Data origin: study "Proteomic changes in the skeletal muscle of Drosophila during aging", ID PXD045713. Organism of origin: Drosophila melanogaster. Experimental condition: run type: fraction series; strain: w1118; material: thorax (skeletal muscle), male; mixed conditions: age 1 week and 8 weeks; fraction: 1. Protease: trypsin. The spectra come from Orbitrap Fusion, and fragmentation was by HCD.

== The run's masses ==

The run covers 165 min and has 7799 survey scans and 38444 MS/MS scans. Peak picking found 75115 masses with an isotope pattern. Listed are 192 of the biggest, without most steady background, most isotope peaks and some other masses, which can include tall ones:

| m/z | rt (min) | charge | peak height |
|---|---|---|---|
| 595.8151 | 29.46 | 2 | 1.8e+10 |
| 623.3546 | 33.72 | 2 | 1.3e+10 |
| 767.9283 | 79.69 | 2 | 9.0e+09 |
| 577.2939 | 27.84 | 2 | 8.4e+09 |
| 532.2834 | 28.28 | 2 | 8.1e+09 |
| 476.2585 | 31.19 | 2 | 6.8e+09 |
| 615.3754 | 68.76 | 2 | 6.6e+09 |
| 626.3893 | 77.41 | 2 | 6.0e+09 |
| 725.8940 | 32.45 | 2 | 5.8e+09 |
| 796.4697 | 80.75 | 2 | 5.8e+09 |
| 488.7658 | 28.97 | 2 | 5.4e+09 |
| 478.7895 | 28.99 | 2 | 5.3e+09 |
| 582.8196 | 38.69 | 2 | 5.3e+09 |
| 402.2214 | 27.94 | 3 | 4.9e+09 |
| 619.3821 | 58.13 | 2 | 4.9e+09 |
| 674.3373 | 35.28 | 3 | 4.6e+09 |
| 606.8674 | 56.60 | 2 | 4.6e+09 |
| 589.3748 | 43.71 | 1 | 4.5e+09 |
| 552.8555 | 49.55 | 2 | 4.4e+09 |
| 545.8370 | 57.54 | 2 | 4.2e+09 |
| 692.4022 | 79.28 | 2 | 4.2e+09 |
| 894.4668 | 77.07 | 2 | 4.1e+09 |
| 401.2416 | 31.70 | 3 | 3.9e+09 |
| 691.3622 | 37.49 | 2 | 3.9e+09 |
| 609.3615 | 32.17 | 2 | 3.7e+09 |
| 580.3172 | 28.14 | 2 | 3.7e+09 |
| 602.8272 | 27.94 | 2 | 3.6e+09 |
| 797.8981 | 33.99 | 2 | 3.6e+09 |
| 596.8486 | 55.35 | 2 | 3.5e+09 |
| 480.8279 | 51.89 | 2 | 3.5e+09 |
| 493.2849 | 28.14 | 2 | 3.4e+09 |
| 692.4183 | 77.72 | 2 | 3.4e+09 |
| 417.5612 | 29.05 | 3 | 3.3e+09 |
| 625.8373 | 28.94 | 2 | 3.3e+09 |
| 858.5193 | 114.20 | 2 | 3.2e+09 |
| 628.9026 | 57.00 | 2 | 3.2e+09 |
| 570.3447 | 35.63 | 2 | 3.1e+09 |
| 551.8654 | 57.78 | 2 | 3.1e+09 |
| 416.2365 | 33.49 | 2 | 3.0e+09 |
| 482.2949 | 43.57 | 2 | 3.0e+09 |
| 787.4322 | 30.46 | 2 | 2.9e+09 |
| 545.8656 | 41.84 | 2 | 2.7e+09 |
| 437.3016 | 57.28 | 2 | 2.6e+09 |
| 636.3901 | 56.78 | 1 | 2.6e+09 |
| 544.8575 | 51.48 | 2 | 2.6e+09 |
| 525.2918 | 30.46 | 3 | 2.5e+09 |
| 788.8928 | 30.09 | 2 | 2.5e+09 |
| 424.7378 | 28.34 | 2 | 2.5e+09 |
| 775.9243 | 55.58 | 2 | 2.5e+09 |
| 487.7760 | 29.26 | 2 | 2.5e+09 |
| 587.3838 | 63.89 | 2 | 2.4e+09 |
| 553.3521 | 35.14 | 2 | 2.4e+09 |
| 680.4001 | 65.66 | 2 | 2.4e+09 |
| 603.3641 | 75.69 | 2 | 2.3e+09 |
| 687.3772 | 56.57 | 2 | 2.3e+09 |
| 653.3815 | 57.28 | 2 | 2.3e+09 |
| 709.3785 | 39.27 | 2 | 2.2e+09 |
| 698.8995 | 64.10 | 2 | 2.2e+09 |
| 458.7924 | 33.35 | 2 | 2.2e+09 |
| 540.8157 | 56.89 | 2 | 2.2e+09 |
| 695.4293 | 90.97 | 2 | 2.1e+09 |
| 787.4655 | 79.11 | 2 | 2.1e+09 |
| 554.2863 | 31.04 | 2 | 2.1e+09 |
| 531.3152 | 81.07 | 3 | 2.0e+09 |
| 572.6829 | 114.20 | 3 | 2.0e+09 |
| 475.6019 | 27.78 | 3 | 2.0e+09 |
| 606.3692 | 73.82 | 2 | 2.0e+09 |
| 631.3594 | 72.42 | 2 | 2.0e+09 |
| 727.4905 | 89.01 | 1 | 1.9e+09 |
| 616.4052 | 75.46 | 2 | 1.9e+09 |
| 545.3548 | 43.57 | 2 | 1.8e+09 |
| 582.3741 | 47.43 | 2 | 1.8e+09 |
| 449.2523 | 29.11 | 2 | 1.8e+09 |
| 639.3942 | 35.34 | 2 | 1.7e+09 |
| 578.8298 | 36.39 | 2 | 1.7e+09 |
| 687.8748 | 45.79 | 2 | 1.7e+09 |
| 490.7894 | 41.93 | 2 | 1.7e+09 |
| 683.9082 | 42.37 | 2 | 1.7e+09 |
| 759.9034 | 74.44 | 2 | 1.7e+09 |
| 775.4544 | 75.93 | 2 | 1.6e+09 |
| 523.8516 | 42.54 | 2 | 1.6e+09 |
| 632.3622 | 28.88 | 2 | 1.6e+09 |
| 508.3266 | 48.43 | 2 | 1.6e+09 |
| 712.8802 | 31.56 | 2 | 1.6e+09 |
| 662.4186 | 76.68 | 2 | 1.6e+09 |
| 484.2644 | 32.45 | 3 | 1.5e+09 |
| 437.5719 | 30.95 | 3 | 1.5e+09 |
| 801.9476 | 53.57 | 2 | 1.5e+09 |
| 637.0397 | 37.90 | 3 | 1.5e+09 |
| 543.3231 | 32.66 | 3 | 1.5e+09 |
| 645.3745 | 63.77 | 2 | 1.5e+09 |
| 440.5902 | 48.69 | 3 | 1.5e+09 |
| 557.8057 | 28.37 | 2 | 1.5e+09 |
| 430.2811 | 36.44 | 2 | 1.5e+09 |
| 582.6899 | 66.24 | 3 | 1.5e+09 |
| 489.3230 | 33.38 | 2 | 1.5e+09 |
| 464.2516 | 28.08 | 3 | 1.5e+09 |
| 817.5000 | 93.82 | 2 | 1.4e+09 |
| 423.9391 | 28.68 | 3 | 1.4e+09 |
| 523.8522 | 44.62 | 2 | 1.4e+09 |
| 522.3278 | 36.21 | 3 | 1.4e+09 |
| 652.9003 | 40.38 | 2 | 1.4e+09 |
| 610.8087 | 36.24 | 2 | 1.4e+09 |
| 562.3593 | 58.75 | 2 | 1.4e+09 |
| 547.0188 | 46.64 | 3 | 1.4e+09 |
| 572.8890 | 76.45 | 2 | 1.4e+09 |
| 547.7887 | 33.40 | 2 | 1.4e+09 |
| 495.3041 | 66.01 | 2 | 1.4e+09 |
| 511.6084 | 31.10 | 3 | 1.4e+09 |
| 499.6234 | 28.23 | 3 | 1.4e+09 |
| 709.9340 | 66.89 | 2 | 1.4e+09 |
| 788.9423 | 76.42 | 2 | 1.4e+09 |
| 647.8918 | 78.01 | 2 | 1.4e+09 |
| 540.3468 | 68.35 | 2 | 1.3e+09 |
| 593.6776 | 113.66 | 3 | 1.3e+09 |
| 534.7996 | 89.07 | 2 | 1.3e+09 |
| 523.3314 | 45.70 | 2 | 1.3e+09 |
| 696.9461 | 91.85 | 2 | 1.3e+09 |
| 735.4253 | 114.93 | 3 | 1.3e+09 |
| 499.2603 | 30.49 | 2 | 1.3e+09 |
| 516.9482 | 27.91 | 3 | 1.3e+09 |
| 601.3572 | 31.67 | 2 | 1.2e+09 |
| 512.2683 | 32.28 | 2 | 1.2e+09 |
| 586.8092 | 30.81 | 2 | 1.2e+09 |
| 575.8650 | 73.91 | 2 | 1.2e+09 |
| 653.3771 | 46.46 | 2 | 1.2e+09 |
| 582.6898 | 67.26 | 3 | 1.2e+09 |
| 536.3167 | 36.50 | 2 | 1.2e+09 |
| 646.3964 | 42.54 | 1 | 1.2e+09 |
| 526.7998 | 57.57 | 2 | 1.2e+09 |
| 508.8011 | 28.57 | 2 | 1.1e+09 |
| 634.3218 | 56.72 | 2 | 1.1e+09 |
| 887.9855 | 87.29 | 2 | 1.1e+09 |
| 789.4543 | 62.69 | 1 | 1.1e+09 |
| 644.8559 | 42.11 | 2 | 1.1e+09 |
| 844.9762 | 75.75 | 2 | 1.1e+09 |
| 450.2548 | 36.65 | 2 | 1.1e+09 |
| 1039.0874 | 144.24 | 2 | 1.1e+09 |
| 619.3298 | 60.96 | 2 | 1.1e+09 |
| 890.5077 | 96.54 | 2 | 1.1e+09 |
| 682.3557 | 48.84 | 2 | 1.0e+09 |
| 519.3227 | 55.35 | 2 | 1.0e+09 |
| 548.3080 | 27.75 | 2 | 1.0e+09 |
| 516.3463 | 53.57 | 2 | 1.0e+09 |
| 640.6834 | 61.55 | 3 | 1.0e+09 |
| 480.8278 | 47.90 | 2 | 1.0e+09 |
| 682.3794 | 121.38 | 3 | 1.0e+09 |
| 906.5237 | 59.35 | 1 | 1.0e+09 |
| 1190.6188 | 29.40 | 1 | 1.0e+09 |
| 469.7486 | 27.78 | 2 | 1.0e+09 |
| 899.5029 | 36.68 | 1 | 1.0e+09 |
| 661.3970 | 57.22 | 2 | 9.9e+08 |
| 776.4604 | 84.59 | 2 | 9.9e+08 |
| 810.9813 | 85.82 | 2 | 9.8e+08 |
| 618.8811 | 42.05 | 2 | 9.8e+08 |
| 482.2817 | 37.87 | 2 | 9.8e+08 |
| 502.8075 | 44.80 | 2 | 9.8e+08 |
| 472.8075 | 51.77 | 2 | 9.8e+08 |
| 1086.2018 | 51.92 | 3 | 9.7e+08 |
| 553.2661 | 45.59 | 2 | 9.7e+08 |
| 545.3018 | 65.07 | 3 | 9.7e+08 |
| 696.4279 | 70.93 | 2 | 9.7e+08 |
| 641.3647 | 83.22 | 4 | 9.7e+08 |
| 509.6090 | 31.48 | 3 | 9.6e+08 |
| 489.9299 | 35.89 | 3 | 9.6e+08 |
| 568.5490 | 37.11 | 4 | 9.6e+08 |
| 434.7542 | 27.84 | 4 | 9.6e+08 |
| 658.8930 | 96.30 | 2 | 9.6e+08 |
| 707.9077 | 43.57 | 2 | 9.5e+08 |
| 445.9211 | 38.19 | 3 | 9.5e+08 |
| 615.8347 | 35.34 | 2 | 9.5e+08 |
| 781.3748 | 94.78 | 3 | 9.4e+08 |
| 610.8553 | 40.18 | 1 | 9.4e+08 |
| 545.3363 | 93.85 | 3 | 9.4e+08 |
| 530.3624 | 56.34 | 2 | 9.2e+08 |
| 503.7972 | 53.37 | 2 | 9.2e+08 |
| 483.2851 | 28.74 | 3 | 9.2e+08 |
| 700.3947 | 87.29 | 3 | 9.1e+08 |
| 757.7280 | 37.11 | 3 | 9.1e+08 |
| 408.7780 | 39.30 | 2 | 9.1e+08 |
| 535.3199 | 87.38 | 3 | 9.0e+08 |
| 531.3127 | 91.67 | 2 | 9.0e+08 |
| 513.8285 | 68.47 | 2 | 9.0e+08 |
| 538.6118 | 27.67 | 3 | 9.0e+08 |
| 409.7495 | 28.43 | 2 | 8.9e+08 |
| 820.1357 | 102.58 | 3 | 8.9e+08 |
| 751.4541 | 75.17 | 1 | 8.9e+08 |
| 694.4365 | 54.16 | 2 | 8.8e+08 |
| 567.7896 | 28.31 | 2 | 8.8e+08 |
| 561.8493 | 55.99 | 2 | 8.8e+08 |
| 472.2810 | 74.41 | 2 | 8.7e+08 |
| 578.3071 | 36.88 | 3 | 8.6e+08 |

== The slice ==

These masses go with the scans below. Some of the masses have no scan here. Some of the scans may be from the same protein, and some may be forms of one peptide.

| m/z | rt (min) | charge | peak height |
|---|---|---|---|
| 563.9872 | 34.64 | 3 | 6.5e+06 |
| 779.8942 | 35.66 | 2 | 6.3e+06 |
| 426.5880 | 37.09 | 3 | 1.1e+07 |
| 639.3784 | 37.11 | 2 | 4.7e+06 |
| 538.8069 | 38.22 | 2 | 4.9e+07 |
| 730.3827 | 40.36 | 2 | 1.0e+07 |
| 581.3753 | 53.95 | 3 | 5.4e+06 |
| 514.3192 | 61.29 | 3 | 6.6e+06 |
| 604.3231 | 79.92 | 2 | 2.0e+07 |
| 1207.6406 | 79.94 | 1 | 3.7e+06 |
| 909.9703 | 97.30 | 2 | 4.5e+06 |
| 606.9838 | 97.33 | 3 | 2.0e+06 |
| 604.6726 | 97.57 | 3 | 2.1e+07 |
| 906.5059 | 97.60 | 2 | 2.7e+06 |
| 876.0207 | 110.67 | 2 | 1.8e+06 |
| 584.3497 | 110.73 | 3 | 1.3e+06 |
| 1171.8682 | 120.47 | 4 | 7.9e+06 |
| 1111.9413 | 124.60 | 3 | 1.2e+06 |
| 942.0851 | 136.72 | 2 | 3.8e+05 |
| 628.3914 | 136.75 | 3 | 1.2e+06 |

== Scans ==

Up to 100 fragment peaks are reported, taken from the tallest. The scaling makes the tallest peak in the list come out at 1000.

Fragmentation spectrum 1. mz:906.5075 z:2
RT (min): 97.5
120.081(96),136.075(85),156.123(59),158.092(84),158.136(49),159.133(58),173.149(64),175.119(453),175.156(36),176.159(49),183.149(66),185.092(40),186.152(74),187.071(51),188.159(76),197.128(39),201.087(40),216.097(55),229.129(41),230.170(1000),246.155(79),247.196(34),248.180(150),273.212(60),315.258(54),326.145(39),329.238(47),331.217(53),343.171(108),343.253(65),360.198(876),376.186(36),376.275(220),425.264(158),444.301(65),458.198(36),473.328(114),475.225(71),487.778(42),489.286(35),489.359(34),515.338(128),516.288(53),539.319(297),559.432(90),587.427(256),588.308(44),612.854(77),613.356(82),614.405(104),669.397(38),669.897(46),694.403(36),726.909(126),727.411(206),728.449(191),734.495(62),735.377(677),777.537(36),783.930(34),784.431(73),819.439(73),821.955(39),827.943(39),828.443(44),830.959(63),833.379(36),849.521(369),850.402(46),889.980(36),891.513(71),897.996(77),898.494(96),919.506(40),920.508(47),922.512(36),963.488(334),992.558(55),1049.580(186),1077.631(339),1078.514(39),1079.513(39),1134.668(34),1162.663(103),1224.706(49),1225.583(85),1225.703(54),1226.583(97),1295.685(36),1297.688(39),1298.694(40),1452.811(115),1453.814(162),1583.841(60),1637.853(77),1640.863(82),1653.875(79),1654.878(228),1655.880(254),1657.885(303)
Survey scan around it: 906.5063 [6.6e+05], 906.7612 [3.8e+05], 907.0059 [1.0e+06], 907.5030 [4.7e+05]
Matched peaks:
- y1, 175.119
- y2, 246.155
- y3, 360.198
- y4, 475.225
- y5, 588.308
- y6, 735.377
- y7, 850.402
- y8, 963.488
- y9, 1078.514
- y10, 1225.583
- b1, 587.427
- b2, 734.495
- b3, 849.521
- b5, 1077.631
- b5++, 539.319
- b6, 1224.706
- b6++, 612.854
- b7++, 669.397
- b8, 1452.811
- b8++, 726.909
- b9++, 783.930
- y1-NH3, 158.092
- y2-NH3, 229.129
- y3-NH3, 343.171
- y4-NH3, 458.198
- y7-NH3, 833.379
- a1, 559.432
- precursor-NH3++, 897.996
- internal-FDL, 376.186
- immonium F, 120.081
- intact tag, 230.170
- b6++ M+1, 613.356
- b7++ M+1, 669.897
- b8++ M+1, 727.411
- precursor-NH3++ M+1, 898.494
- y9 M+1, 1079.513
- b6 M+1, 1225.703
- y10 M+1, 1226.583
- b8 M+1, 1453.814
Putative IDs: {"[+229.1629]-K[+229.1629]FDLDFLDNAR": "99%"}

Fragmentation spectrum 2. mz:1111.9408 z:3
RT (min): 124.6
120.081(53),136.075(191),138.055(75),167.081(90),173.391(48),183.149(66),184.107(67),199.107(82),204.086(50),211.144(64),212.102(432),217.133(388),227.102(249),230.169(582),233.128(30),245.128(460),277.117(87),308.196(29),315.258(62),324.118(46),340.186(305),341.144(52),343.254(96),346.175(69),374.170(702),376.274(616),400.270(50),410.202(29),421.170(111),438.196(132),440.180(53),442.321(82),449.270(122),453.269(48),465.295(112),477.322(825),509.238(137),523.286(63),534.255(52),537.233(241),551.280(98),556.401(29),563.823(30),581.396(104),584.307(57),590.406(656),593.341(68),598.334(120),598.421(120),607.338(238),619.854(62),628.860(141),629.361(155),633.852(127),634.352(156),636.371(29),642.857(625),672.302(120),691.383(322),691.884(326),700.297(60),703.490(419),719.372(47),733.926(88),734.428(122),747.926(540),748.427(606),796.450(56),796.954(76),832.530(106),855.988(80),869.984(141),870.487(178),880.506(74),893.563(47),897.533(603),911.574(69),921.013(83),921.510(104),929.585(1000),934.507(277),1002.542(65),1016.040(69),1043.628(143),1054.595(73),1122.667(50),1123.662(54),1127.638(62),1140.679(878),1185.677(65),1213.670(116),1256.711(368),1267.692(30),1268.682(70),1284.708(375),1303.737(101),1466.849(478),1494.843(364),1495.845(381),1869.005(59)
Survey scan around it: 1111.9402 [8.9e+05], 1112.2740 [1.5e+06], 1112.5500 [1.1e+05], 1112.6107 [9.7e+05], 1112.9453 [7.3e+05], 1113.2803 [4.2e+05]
Matched peaks:
- y1, 376.274
- y2, 477.322
- y3, 590.406
- y4, 703.490
- y5, 832.530
- y6, 929.585
- y6++, 465.295
- y7, 1043.628
- y8, 1140.679
- y9, 1303.737
- b1, 343.254
- b2, 442.321
- b3, 598.421
- b6, 897.533
- b6++, 449.270
- b9++, 563.823
- b10, 1213.670
- b10++, 607.338
- b11, 1284.708
- b11++, 642.857
- b12++, 691.383
- b13, 1494.843
- b13++, 747.926
- b14++, 796.450
- b15++, 869.984
- b16++, 934.507
- b17++, 1016.040
- y6-H2O, 911.574
- y8-H2O, 1122.667
- y8-NH3, 1123.662
- b3-NH3, 581.396
- b6-NH3, 880.506
- b10-H2O++, 598.334
- b11-NH3, 1267.692
- b11-H2O++, 633.852
- a1, 315.258
- a10, 1185.677
- a11, 1256.711
- a13, 1466.849
- internal-PL-CO, 183.149
- internal-PN-CO, 184.107
- internal-PE-CO, 199.107
- internal-PL, 211.144
- internal-PN, 212.102
- internal-PF-CO, 217.133
- internal-PE, 227.102
- internal-PF, 245.128
- internal-FE, 277.117
- internal-PLP, 308.196
- internal-PEL, 340.186
- internal-NPE, 341.144
- internal-PFE, 374.170
- internal-PNPE, 438.196
- internal-FEY, 440.180
- internal-PELL, 453.269
- internal-PFEY, 537.233
- internal-PNPEL, 551.280
- internal-PLPFE, 584.307
- internal-PFEYY, 700.297
- immonium F, 120.081
- immonium Y, 136.075
- intact tag, 230.169
- b11-H2O++ M+1, 634.352
- b12++ M+1, 691.884
- b13++ M+1, 748.427
- b14++ M+1, 796.954
- b15++ M+1, 870.487
- b13 M+1, 1495.845
Putative IDs: {"[+229.1629]-LVRPSDGATSAPLPFEYYPNPELLTK[+229.1629]": "99%"}

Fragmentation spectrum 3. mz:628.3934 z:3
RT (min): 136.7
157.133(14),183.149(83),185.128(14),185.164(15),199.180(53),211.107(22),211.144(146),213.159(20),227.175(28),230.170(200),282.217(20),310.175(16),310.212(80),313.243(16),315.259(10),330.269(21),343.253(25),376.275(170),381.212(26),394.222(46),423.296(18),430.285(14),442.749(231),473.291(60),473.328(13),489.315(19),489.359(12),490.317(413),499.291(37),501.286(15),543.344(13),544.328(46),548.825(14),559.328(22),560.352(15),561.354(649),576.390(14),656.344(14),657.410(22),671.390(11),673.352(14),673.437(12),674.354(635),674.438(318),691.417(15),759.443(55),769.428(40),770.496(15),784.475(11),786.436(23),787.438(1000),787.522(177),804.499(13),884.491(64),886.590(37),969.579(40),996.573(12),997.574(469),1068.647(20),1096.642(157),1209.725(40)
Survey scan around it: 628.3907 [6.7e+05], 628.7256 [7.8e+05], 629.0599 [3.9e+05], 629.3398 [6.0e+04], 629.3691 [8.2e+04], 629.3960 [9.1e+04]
Matched peaks:
- y1, 376.275
- y2, 490.317
- y3, 561.354
- y4, 674.438
- y5, 787.522
- y6, 886.590
- b1, 343.253
- b2, 430.285
- b3, 559.328
- b4, 674.354
- b5, 787.438
- b6, 884.491
- b7, 997.574
- b8, 1096.642
- b9, 1209.725
- y2-NH3, 473.291
- y3-H2O, 543.344
- y3-NH3, 544.328
- y4-NH3, 657.410
- y5-NH3, 770.496
- b4-H2O, 656.344
- b5-H2O, 769.428
- a1, 315.259
- a5, 759.443
- a7, 969.579
- a8, 1068.647
- internal-IA-CO, 157.133
- internal-IP-CO, 183.149
- internal-IA, 185.128
- internal-LV-CO, 185.164
- internal-LI-CO, 199.180
- internal-IP, 211.144
- internal-LV, 213.159
- internal-LI, 227.175
- internal-PLV, 310.212
- internal-IPLV, 423.296
- intact tag, 230.170
Putative IDs: {"[+229.1629]-LSEDIPLVLIANK[+229.1629]": "99%"}

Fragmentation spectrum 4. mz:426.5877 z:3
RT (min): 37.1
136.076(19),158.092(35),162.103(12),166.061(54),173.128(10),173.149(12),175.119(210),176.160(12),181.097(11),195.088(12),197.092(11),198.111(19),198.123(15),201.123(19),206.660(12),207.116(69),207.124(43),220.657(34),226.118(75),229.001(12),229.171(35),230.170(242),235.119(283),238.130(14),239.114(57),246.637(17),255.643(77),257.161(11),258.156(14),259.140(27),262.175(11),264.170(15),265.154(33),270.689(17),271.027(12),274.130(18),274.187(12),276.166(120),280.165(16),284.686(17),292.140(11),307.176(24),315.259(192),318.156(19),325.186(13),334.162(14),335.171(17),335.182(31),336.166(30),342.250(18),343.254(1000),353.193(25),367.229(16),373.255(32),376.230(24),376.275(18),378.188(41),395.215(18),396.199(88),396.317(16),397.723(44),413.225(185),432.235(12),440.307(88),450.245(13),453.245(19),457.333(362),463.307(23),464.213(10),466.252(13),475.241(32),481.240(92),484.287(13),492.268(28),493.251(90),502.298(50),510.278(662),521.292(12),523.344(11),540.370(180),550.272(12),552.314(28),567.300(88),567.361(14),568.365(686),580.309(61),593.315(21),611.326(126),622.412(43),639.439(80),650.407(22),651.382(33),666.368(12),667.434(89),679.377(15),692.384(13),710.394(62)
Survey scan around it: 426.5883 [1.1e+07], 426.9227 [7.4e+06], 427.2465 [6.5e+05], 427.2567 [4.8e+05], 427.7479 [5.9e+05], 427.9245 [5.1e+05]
Matched peaks:
- y1, 175.119
- y2, 276.166
- y3, 413.225
- y3++, 207.116
- y4, 510.278
- y4++, 255.643
- y5, 611.326
- y6, 710.394
- b1, 343.254
- b2, 440.307
- b3, 568.365
- b4, 667.434
- y1-NH3, 158.092
- y2-H2O, 258.156
- y2-NH3, 259.140
- y3-H2O, 395.215
- y3-NH3, 396.199
- y3-H2O++, 198.111
- y4-H2O, 492.268
- y4-NH3, 493.251
- y4-H2O++, 246.637
- y5-H2O, 593.315
- y6-H2O, 692.384
- b4-NH3, 650.407
- a1, 315.259
- a3, 540.370
- a4, 639.439
- internal-VT-CO, 173.128
- internal-PQ-CO, 198.123
- internal-VT, 201.123
- internal-PH-CO, 207.124
- internal-PQ, 226.118
- internal-PH, 235.119
- internal-HT, 239.114
- internal-TPH-H2O, 318.156
- internal-PQV, 325.186
- internal-TPH, 336.166
- intact tag, 230.170
Putative IDs: {"[+229.1629]-LPQVTPHTR": "99%"}

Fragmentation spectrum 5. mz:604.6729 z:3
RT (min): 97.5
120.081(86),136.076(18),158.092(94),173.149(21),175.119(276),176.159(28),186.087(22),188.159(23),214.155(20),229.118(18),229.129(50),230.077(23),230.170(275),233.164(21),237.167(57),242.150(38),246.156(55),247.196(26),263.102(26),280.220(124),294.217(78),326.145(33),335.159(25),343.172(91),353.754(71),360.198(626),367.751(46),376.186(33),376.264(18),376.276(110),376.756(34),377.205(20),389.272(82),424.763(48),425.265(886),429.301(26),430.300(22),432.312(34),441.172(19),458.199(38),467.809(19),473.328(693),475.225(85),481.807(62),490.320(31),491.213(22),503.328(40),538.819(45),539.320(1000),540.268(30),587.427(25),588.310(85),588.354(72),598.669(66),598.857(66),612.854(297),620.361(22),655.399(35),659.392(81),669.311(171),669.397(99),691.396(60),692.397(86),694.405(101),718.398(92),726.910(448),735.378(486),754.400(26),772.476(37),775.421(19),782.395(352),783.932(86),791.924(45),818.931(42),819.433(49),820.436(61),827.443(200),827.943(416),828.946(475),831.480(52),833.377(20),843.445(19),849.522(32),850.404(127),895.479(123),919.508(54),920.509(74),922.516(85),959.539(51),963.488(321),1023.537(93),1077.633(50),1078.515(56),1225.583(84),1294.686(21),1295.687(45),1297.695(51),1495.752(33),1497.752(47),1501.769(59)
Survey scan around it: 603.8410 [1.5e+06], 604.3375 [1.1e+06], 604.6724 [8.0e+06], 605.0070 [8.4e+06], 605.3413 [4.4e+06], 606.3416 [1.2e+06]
Same neutral mass as scan 1, in a different charge state and at about the same time. Recurring here: scan 1's y3, y4, y5, y6, y7, y8, y9 and y10.
Matched peaks:
- y1, 175.119
- y2, 246.156
- y3, 360.198
- y4, 475.225
- y5, 588.310
- y6, 735.378
- y7, 850.404
- y8, 963.488
- y9, 1078.515
- y10, 1225.583
- b1, 587.427
- b1++, 294.217
- b2++, 367.751
- b3, 849.522
- b3++, 425.265
- b4++, 481.807
- b5, 1077.633
- b5++, 539.320
- b6++, 612.854
- b7++, 669.397
- b8++, 726.910
- b9++, 783.932
- y1-NH3, 158.092
- y2-NH3, 229.129
- y3-NH3, 343.172
- y4-NH3, 458.199
- y7-NH3, 833.377
- b8-NH3++, 718.398
- b9-NH3++, 775.421
- precursor-H2O+++, 598.669
- internal-NA, 186.087
- internal-DL, 229.118
- internal-DN, 230.077
- internal-FD, 263.102
- internal-FDL, 376.186
- internal-FDLD, 491.213
- immonium F, 120.081
- intact tag, 230.170
Putative IDs: {"[+229.1629]-K[+229.1629]FDLDFLDNAR": "99%"}

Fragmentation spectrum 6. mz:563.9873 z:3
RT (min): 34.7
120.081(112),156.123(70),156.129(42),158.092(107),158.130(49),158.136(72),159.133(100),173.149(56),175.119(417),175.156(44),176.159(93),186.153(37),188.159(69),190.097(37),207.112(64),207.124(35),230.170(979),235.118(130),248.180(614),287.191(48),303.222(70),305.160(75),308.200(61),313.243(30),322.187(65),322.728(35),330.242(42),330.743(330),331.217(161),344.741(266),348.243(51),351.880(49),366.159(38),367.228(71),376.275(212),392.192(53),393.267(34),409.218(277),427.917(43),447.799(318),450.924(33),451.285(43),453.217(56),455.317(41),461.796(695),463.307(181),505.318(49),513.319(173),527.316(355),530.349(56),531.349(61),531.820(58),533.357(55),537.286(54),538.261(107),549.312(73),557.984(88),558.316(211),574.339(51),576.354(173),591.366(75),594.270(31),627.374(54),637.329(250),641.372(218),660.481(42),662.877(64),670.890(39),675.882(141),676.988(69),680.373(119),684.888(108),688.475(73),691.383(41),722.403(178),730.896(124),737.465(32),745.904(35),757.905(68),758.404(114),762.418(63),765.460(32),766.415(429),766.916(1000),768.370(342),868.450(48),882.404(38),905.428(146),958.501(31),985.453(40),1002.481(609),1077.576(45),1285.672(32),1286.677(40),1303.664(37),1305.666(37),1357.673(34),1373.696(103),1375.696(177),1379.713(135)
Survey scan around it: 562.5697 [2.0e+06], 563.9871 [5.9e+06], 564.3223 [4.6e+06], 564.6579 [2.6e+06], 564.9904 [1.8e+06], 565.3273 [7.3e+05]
Matched peaks:
- y1, 175.119
- y2, 322.187
- y3, 409.218
- y4, 538.261
- y5, 637.329
- y6, 768.370
- y7, 905.428
- y7++, 453.217
- y8, 1002.481
- y9++, 680.373
- b1, 331.217
- b2, 688.475
- b2++, 344.741
- b3++, 393.267
- b4++, 461.796
- b5++, 527.316
- b7++, 641.372
- b8++, 684.888
- y1-NH3, 158.092
- y2-NH3, 305.160
- y3-NH3, 392.192
- y8-NH3, 985.453
- b8-H2O++, 675.882
- a1, 303.222
- a2, 660.481
- precursor-H2O+++, 557.984
- precursor-NH3+++, 558.316
- internal-PHM, 366.159
- internal-PHMVE, 594.270
- immonium F, 120.081
- intact tag, 230.170
Putative IDs: {"[+229.1629]-TK[+229.1629]PHMVESFR": "99%"}

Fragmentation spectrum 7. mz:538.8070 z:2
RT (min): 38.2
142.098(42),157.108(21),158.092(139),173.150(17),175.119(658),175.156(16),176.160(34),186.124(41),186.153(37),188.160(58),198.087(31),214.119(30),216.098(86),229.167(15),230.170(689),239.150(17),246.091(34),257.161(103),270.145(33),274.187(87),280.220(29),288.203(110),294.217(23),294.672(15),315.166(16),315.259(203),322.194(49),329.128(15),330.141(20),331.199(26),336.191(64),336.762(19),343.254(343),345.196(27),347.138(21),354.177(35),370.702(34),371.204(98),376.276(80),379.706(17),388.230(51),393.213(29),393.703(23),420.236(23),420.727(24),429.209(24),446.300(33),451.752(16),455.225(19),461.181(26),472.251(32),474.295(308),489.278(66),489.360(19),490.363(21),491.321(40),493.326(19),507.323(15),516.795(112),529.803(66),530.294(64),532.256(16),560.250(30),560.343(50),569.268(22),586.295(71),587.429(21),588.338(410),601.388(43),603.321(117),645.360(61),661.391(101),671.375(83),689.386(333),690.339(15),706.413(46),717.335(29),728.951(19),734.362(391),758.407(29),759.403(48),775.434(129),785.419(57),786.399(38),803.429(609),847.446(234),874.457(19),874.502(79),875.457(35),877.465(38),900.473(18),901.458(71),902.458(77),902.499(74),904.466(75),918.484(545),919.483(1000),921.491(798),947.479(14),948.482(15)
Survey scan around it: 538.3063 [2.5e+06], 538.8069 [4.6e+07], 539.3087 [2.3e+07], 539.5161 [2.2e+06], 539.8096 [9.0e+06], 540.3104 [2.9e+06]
Matched peaks:
- y1, 175.119
- y2, 274.187
- y3, 388.230
- y4, 489.278
- y5, 603.321
- y6, 734.362
- b1, 343.254
- b2, 474.295
- b3, 588.338
- b4, 689.386
- b5, 803.429
- b6, 902.499
- y1-H2O, 157.108
- y1-NH3, 158.092
- y2-NH3, 257.161
- y3-NH3, 371.204
- y4-NH3, 472.251
- y5-NH3, 586.295
- y6-NH3, 717.335
- b4-H2O, 671.375
- b5-H2O, 785.419
- b5-NH3, 786.399
- a1, 315.259
- a2, 446.300
- a3, 560.343
- a4, 661.391
- a5, 775.434
- a6, 874.502
- precursor-H2O++, 529.803
- precursor-NH3++, 530.294
- internal-NV-CO, 186.124
- internal-NT-H2O, 198.087
- internal-NV, 214.119
- internal-NT, 216.098
- internal-MN, 246.091
- internal-TNV, 315.166
- internal-MNT-H2O, 329.128
- internal-NTN, 330.141
- internal-MNT, 347.138
- internal-NTNV, 429.209
- internal-MNTN, 461.181
- intact tag, 230.170
Putative IDs: {"[+229.1629]-LMNTNVR": "99%"}

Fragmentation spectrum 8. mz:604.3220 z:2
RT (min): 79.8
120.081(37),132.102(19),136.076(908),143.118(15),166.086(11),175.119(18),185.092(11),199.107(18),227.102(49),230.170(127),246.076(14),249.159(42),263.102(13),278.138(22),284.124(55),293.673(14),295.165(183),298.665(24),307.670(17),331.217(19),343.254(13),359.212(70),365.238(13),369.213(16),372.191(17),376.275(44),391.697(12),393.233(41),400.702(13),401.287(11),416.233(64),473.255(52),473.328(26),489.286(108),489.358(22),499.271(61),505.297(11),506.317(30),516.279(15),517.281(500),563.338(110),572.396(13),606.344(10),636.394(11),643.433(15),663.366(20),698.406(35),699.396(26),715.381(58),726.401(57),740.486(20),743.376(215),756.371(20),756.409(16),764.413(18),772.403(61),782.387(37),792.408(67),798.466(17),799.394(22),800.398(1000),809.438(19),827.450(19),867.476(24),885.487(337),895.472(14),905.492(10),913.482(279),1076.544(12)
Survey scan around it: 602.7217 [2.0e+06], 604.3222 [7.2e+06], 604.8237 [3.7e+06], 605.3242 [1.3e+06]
Matched peaks:
- y1, 132.102
- y2, 295.165
- y7, 792.408
- b1, 359.212
- b2, 416.233
- b3, 517.281
- b5, 743.376
- b6, 800.398
- b7, 913.482
- b8, 1076.544
- b3-H2O, 499.271
- b6-H2O, 782.387
- b7-H2O, 895.472
- a1, 331.217
- a3, 489.286
- a5, 715.381
- a6, 772.403
- a7, 885.487
- internal-TP, 199.107
- internal-PE, 227.102
- internal-PEG, 284.124
- immonium Y, 136.076
- intact tag, 230.170
Putative IDs: {"[+229.1629]-EGTPEGLYL": "99%"}

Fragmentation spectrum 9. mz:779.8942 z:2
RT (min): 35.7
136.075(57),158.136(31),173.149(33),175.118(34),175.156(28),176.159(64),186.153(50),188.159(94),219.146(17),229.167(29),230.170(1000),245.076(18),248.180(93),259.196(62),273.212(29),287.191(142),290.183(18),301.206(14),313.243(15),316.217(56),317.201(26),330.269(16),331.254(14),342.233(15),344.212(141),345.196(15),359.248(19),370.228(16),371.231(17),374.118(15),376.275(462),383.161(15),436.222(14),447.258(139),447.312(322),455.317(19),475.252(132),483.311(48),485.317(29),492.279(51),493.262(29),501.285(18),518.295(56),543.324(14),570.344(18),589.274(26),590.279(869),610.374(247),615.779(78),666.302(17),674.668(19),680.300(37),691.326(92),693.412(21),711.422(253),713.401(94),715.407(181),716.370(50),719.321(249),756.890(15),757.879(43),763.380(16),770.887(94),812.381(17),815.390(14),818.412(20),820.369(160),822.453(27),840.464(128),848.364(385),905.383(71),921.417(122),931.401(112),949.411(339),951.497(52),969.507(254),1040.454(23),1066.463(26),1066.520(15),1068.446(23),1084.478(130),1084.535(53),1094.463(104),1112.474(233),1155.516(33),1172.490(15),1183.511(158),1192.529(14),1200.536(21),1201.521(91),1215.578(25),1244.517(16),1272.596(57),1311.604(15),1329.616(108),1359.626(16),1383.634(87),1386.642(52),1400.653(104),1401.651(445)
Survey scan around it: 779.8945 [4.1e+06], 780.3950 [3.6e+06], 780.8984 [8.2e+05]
Matched peaks:
- y1, 376.275
- y2, 447.312
- y3, 610.374
- y4, 711.422
- y5, 840.464
- y6, 969.507
- y7, 1084.535
- y8, 1215.578
- y9, 1272.596
- b1, 287.191
- b2, 344.212
- b3, 475.252
- b4, 590.279
- b5, 719.321
- b6, 848.364
- b7, 949.411
- b8, 1112.474
- b9, 1183.511
- y1-NH3, 359.248
- y4-H2O, 693.412
- y5-H2O, 822.453
- y6-H2O, 951.497
- y7-H2O, 1066.520
- b7-H2O, 931.401
- b8-H2O, 1094.463
- a1, 259.196
- a2, 316.217
- a3, 447.258
- a5, 691.326
- a6, 820.369
- a7, 921.417
- a8, 1084.478
- a9, 1155.516
- precursor-H2O++, 770.887
- internal-DE, 245.076
- internal-DEE, 374.118
- immonium Y, 136.075
- intact tag, 230.170
Putative IDs: {"[+229.1629]-GGMDEETYAK[+229.1629]": "99%"}

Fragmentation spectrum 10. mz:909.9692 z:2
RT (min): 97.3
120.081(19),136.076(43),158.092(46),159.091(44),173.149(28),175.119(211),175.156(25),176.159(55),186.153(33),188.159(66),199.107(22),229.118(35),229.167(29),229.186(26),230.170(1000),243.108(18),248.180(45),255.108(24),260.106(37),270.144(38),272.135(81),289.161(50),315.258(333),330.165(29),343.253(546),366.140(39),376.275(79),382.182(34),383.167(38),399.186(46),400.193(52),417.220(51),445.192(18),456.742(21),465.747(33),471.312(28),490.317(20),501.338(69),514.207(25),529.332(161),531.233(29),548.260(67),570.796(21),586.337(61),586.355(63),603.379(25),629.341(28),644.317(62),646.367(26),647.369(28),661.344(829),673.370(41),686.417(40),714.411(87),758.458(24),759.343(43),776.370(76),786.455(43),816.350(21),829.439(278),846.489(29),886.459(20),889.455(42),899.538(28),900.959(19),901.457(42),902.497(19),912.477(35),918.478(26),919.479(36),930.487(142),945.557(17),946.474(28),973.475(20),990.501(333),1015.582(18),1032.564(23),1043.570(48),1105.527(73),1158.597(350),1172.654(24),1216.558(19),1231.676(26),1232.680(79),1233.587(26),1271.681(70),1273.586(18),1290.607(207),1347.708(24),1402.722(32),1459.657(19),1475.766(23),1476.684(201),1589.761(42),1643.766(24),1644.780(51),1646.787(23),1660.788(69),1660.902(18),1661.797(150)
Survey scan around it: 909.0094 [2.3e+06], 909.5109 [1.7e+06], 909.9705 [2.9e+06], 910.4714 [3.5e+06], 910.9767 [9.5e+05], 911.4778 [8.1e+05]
Matched peaks:
- y1, 175.119
- y2, 289.161
- y3, 417.220
- y4, 548.260
- y5, 661.344
- y6, 776.370
- y7, 889.455
- y8, 990.501
- y9, 1105.527
- y10, 1233.587
- y11, 1290.607
- y12, 1476.684
- b1, 343.253
- b2, 529.332
- b3, 586.355
- b4, 714.411
- b5, 829.439
- b6, 930.487
- b7, 1043.570
- b8, 1158.597
- b9, 1271.681
- b10, 1402.722
- y1-NH3, 158.092
- y2-NH3, 272.135
- y3-NH3, 400.193
- y4-NH3, 531.233
- y5-NH3, 644.317
- y6-NH3, 759.343
- y8-NH3, 973.475
- y10-NH3, 1216.558
- y11-NH3, 1273.586
- y12-NH3, 1459.657
- b6-H2O, 912.477
- a1, 315.258
- a2, 501.338
- a4, 686.417
- a6, 902.497
- a7, 1015.582
- precursor-H2O++, 900.959
- precursor-NH3++, 901.457
- internal-ID, 229.118
- internal-QN, 243.108
- internal-MQ, 260.106
- internal-DTI, 330.165
- internal-DTID, 445.192
- immonium W, 159.091
- intact tag, 230.170
Putative IDs: {"[+229.1629]-LWGQDTIDLMQNR": "99%"}

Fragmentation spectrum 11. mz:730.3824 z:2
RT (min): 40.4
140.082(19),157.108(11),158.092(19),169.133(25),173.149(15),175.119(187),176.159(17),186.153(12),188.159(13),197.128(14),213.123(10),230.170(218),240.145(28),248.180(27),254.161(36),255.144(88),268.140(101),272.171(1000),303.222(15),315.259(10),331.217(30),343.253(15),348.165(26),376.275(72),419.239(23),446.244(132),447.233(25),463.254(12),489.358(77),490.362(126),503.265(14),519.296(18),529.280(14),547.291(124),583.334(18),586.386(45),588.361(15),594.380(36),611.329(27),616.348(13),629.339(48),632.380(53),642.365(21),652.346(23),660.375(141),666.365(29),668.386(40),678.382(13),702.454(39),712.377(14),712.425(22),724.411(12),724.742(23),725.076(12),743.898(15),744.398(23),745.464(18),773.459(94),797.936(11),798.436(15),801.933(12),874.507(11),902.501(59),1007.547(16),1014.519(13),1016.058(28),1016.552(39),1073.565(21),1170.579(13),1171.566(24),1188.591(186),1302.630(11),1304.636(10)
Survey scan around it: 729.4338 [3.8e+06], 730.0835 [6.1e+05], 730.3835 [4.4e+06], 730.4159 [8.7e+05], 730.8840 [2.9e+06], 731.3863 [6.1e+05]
Matched peaks:
- y1, 175.119
- y2, 272.171
- y9, 1014.519
- b1, 331.217
- b2, 446.244
- b3, 547.291
- b4, 660.375
- b5, 773.459
- b6, 902.501
- b7, 1016.552
- b8, 1073.565
- b9, 1188.591
- y1-H2O, 157.108
- y1-NH3, 158.092
- y2-H2O, 254.161
- y2-NH3, 255.144
- b3-H2O, 529.280
- b4-H2O, 642.365
- b9-H2O, 1170.579
- b9-NH3, 1171.566
- a1, 303.222
- a3, 519.296
- a4, 632.380
- a5, 745.464
- a6, 874.507
- intact tag, 230.170
Putative IDs: {"[+229.1629]-TDTILENGDPR": "99%"}

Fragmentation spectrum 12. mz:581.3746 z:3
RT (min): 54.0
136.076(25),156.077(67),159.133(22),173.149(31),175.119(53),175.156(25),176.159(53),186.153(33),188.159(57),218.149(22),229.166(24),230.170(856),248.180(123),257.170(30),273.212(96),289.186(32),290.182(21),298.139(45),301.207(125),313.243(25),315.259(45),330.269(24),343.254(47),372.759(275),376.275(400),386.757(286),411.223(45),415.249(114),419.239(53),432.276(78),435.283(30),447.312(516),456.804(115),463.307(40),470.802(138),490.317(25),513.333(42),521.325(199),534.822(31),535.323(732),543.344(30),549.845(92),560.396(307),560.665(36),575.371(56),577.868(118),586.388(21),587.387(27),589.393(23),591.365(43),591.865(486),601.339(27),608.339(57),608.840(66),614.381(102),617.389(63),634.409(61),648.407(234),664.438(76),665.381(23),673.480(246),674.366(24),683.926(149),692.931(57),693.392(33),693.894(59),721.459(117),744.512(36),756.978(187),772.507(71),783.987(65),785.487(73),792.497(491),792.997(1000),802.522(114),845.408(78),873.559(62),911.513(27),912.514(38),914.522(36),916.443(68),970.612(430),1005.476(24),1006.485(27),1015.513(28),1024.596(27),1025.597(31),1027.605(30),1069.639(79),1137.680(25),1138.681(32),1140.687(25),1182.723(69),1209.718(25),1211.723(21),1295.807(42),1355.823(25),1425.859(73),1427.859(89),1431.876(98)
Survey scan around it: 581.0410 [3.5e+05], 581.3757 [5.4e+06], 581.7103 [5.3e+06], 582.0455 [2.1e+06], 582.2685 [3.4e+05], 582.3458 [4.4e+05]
Matched peaks:
- y1, 376.275
- y2, 447.312
- y3, 560.396
- y4, 673.480
- y5, 802.522
- y6, 873.559
- y7, 970.612
- y8++, 664.438
- y9++, 721.459
- b1, 301.207
- b2, 415.249
- b3, 772.507
- b3++, 386.757
- b4++, 435.283
- b5++, 470.802
- b6, 1069.639
- b6++, 535.323
- b7, 1182.723
- b7++, 591.865
- b8, 1295.807
- b8++, 648.407
- b9++, 683.926
- a1, 273.212
- a3, 744.512
- precursor-H2O+++, 575.371
- internal-PAE, 298.139
- internal-PAEL, 411.223
- intact tag, 230.170
Putative IDs: {"[+229.1629]-ANK[+229.1629]PAELIAK[+229.1629]": "99%"}

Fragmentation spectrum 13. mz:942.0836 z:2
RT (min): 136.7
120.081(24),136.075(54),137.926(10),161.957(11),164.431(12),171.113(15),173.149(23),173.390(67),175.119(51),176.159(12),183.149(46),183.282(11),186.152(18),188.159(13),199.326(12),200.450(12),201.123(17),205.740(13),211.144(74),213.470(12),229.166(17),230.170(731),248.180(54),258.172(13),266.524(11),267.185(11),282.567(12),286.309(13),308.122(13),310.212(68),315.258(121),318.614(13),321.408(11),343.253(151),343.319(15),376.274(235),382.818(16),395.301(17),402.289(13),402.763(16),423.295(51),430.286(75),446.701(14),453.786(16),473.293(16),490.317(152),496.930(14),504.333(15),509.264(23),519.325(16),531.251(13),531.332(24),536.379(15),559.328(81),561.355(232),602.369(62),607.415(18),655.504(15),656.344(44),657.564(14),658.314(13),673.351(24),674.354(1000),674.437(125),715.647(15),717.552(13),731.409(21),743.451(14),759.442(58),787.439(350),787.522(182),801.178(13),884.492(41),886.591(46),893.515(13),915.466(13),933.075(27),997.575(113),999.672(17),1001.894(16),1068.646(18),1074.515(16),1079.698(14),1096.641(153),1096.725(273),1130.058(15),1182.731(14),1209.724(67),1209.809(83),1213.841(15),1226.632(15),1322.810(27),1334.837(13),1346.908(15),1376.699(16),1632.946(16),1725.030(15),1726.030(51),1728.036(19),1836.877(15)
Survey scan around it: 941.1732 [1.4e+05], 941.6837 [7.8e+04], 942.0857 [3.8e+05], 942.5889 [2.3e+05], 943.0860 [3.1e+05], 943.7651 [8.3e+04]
The same neutral mass as scan 3, at another charge and at about the same time. Recurring here: that scan's b8, b9, y1, y2, y3, y4, y5 and y6.
Matched peaks:
- y1, 376.274
- y2, 490.317
- y3, 561.355
- y4, 674.437
- y5, 787.522
- y6, 886.591
- y7, 999.672
- y8, 1096.725
- y9, 1209.809
- b1, 343.253
- b2, 430.286
- b3, 559.328
- b4, 674.354
- b5, 787.439
- b6, 884.492
- b7, 997.575
- b8, 1096.641
- b9, 1209.724
- b10, 1322.810
- y2-NH3, 473.293
- y8-NH3, 1079.698
- b4-H2O, 656.344
- a1, 315.258
- a2, 402.289
- a3, 531.332
- a5, 759.442
- a8, 1068.646
- precursor-H2O++, 933.075
- internal-IP-CO, 183.149
- internal-IP, 211.144
- internal-PLV, 310.212
- internal-IPLV, 423.295
- internal-PLVLI, 536.379
- internal-PLVLIA, 607.415
- intact tag, 230.170
Putative IDs: {"[+229.1629]-LSEDIPLVLIANK[+229.1629]": "99%"}

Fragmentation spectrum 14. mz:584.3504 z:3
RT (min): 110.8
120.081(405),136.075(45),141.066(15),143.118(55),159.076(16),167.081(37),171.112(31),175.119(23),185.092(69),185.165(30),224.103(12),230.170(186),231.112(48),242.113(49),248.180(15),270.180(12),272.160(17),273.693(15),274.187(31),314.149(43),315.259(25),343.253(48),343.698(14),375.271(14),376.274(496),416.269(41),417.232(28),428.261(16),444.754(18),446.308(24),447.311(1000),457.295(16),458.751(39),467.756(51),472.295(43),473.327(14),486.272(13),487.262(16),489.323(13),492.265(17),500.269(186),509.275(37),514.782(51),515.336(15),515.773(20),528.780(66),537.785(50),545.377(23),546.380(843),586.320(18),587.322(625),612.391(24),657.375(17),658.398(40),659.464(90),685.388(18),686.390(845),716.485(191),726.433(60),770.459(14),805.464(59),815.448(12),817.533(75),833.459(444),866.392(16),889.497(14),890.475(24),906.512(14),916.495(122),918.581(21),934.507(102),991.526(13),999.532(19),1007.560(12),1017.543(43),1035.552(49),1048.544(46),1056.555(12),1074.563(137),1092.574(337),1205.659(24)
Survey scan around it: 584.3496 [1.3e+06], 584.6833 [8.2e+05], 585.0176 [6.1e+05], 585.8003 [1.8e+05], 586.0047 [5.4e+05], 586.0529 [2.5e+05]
Matched peaks:
- y1, 376.274
- y2, 447.311
- y3, 546.380
- y3++, 273.693
- y4, 659.464
- y5, 716.485
- y6, 817.533
- y7, 918.581
- b1, 343.253
- b2, 472.295
- b3, 587.322
- b4, 686.390
- b5, 833.459
- b6, 934.507
- b7, 1035.552
- b8, 1092.574
- b9, 1205.659
- b5-H2O, 815.448
- b6-H2O, 916.495
- b7-H2O, 1017.543
- b8-H2O, 1074.563
- a1, 315.259
- a4, 658.398
- a5, 805.464
- a6, 906.512
- a7, 1007.560
- internal-TG-H2O, 141.066
- internal-GI-CO, 143.118
- internal-TG, 159.076
- internal-GI, 171.112
- internal-GIV, 270.180
- internal-TGI, 272.160
- immonium F, 120.081
- intact tag, 230.170
Putative IDs: {"[+229.1629]-LEDVFTTGIVAK[+229.1629]": "99%"}

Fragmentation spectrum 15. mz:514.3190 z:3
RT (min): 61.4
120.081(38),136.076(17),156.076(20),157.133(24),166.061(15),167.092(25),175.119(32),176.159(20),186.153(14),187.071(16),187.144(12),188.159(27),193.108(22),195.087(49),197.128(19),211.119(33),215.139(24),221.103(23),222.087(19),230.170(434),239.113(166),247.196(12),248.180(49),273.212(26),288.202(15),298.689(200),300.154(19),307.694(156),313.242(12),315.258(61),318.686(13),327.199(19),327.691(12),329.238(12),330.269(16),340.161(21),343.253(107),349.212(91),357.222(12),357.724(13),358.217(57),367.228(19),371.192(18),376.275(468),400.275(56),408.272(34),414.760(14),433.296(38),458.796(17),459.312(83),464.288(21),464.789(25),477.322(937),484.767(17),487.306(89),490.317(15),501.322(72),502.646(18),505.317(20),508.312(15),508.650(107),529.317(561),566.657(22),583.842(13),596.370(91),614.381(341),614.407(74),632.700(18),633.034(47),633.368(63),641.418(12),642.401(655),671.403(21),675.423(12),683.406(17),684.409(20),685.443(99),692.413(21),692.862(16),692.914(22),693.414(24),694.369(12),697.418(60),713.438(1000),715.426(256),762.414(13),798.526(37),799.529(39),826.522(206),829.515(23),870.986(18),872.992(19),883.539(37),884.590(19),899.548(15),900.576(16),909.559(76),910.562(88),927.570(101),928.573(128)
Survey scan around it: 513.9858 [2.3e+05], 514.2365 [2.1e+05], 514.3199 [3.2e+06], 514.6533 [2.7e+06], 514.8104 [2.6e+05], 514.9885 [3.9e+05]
Matched peaks:
- y1, 376.275
- y2, 477.322
- y3, 614.381
- y3++, 307.694
- y4, 715.426
- y4++, 358.217
- y5++, 414.760
- y6, 899.548
- b1, 343.253
- b2, 400.275
- b3, 529.317
- b4, 642.401
- b5, 713.438
- b6, 826.522
- b7, 927.570
- y2-H2O, 459.312
- y3-H2O, 596.370
- y3-H2O++, 298.689
- y4-H2O, 697.418
- y4-H2O++, 349.212
- b7-H2O, 909.559
- a1, 315.258
- a3, 501.322
- a4, 614.407
- a5, 685.443
- a6, 798.526
- precursor-H2O+++, 508.312
- internal-GE, 187.071
- internal-IT-CO, 187.144
- internal-IT-H2O, 197.128
- internal-TH-CO, 211.119
- internal-IT, 215.139
- internal-TH-H2O, 221.103
- internal-TH, 239.113
- internal-GEL, 300.154
- internal-THT, 340.161
- internal-GELA, 371.192
- intact tag, 230.170
- b7-H2O M+1, 910.562
Putative IDs: {"[+229.1629]-IGELAITHTK[+229.1629]": "99%"}

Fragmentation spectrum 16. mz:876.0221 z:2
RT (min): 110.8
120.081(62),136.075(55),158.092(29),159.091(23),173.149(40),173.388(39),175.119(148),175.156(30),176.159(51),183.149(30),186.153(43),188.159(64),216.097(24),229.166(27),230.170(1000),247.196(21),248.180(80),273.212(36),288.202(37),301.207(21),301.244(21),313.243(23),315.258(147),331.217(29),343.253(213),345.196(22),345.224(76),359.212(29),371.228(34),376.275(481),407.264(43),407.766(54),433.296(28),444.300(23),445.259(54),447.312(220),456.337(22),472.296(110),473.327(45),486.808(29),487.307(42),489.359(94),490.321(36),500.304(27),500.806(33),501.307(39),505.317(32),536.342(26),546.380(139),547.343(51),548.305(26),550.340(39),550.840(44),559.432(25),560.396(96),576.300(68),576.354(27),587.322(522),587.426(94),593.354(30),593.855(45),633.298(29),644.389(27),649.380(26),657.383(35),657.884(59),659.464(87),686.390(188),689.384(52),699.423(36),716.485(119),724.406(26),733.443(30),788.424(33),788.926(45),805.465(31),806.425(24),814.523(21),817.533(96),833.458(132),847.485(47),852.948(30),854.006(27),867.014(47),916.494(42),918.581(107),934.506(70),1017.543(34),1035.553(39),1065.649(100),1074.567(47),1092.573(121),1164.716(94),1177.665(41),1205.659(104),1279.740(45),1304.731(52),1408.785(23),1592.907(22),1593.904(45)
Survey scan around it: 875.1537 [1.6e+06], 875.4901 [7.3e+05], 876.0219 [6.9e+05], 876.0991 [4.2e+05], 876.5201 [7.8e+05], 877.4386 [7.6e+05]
The same neutral mass as scan 14, at another charge and at about the same time. The peaks in common include that scan's b9, y1, y2, y3, y4, y5, y6 and y7.
Matched peaks:
- y1, 376.275
- y2, 447.312
- y3, 546.380
- y4, 659.464
- y5, 716.485
- y6, 817.533
- y7, 918.581
- y8, 1065.649
- y9, 1164.716
- y10, 1279.740
- y11, 1408.785
- b1, 343.253
- b2, 472.296
- b3, 587.322
- b4, 686.390
- b5, 833.458
- b6, 934.506
- b7, 1035.553
- b8, 1092.573
- b9, 1205.659
- b10, 1304.731
- b6-H2O, 916.494
- b7-H2O, 1017.543
- b8-H2O, 1074.567
- a1, 315.258
- a2, 444.300
- a5, 805.465
- a9, 1177.665
- precursor-H2O++, 867.014
- internal-TGIV, 371.228
- immonium F, 120.081
- intact tag, 230.170
Putative IDs: {"[+229.1629]-LEDVFTTGIVAK[+229.1629]": "99%"}

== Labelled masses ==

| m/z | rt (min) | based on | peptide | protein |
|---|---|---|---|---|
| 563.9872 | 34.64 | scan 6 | [+229.1629]-TK[+229.1629]PHMVESFR | Sec24AB |
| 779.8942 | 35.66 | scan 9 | [+229.1629]-GGMDEETYAK[+229.1629] | LD44221p (Q8SX57) |
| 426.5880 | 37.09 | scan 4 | [+229.1629]-LPQVTPHTR | Rpt2 |
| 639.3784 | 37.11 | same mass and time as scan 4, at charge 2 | [+229.1629]-LPQVTPHTR | Rpt2 |
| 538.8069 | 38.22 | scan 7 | [+229.1629]-LMNTNVR | LD44221p (Q8SX57) |
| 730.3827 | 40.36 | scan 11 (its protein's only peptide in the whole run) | [+229.1629]-TDTILENGDPR | Queuosine 5'-phosphate N-glycosylase/hydrolase (Q9W2I2) (rests on one peptide) |
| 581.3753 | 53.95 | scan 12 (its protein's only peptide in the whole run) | [+229.1629]-ANK[+229.1629]PAELIAK[+229.1629] | Cul4 (rests on one peptide) |
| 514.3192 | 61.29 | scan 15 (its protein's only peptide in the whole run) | [+229.1629]-IGELAITHTK[+229.1629] | Sec15 (rests on one peptide) |
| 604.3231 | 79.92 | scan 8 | [+229.1629]-EGTPEGLYL | Rpt2 |
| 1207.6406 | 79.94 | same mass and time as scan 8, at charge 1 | [+229.1629]-EGTPEGLYL | Rpt2 |
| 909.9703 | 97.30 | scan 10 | [+229.1629]-LWGQDTIDLMQNR | Sec24AB |
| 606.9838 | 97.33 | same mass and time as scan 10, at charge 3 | [+229.1629]-LWGQDTIDLMQNR | Sec24AB |
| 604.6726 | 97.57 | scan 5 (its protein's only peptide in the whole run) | [+229.1629]-K[+229.1629]FDLDFLDNAR | nahoda (rests on one peptide) |
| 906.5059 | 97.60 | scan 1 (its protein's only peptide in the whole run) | [+229.1629]-K[+229.1629]FDLDFLDNAR | nahoda (rests on one peptide) |
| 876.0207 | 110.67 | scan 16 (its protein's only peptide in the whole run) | [+229.1629]-LEDVFTTGIVAK[+229.1629] | GalT4 (rests on one peptide) |
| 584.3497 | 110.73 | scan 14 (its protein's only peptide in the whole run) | [+229.1629]-LEDVFTTGIVAK[+229.1629] | GalT4 (rests on one peptide) |
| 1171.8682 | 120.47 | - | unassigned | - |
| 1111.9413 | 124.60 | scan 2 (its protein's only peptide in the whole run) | [+229.1629]-LVRPSDGATSAPLPFEYYPNPELLTK[+229.1629] | Dif (rests on one peptide) |
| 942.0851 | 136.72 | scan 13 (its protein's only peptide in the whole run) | [+229.1629]-LSEDIPLVLIANK[+229.1629] | Ric (rests on one peptide) |
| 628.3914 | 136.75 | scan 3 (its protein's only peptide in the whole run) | [+229.1629]-LSEDIPLVLIANK[+229.1629] | Ric (rests on one peptide) |

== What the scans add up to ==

- Scans 4 and 8: 2 peptides of 26S proteasome regulatory subunit 4 (Rpt2, P48601). These scans cover residues 48-56 and 431-439 of its 439 residues.
- Scans 6 and 10: 2 peptides of Secretory 24AB, isoform A (Sec24AB, A1Z813). These scans cover residues 425-437 and 803-812 of its 1184 residues.
- Scans 7 and 9: 2 peptides of LD44221p (CG11005, Q8SX57). These scans cover residues 111-117 and 196-205 of its 257 residues.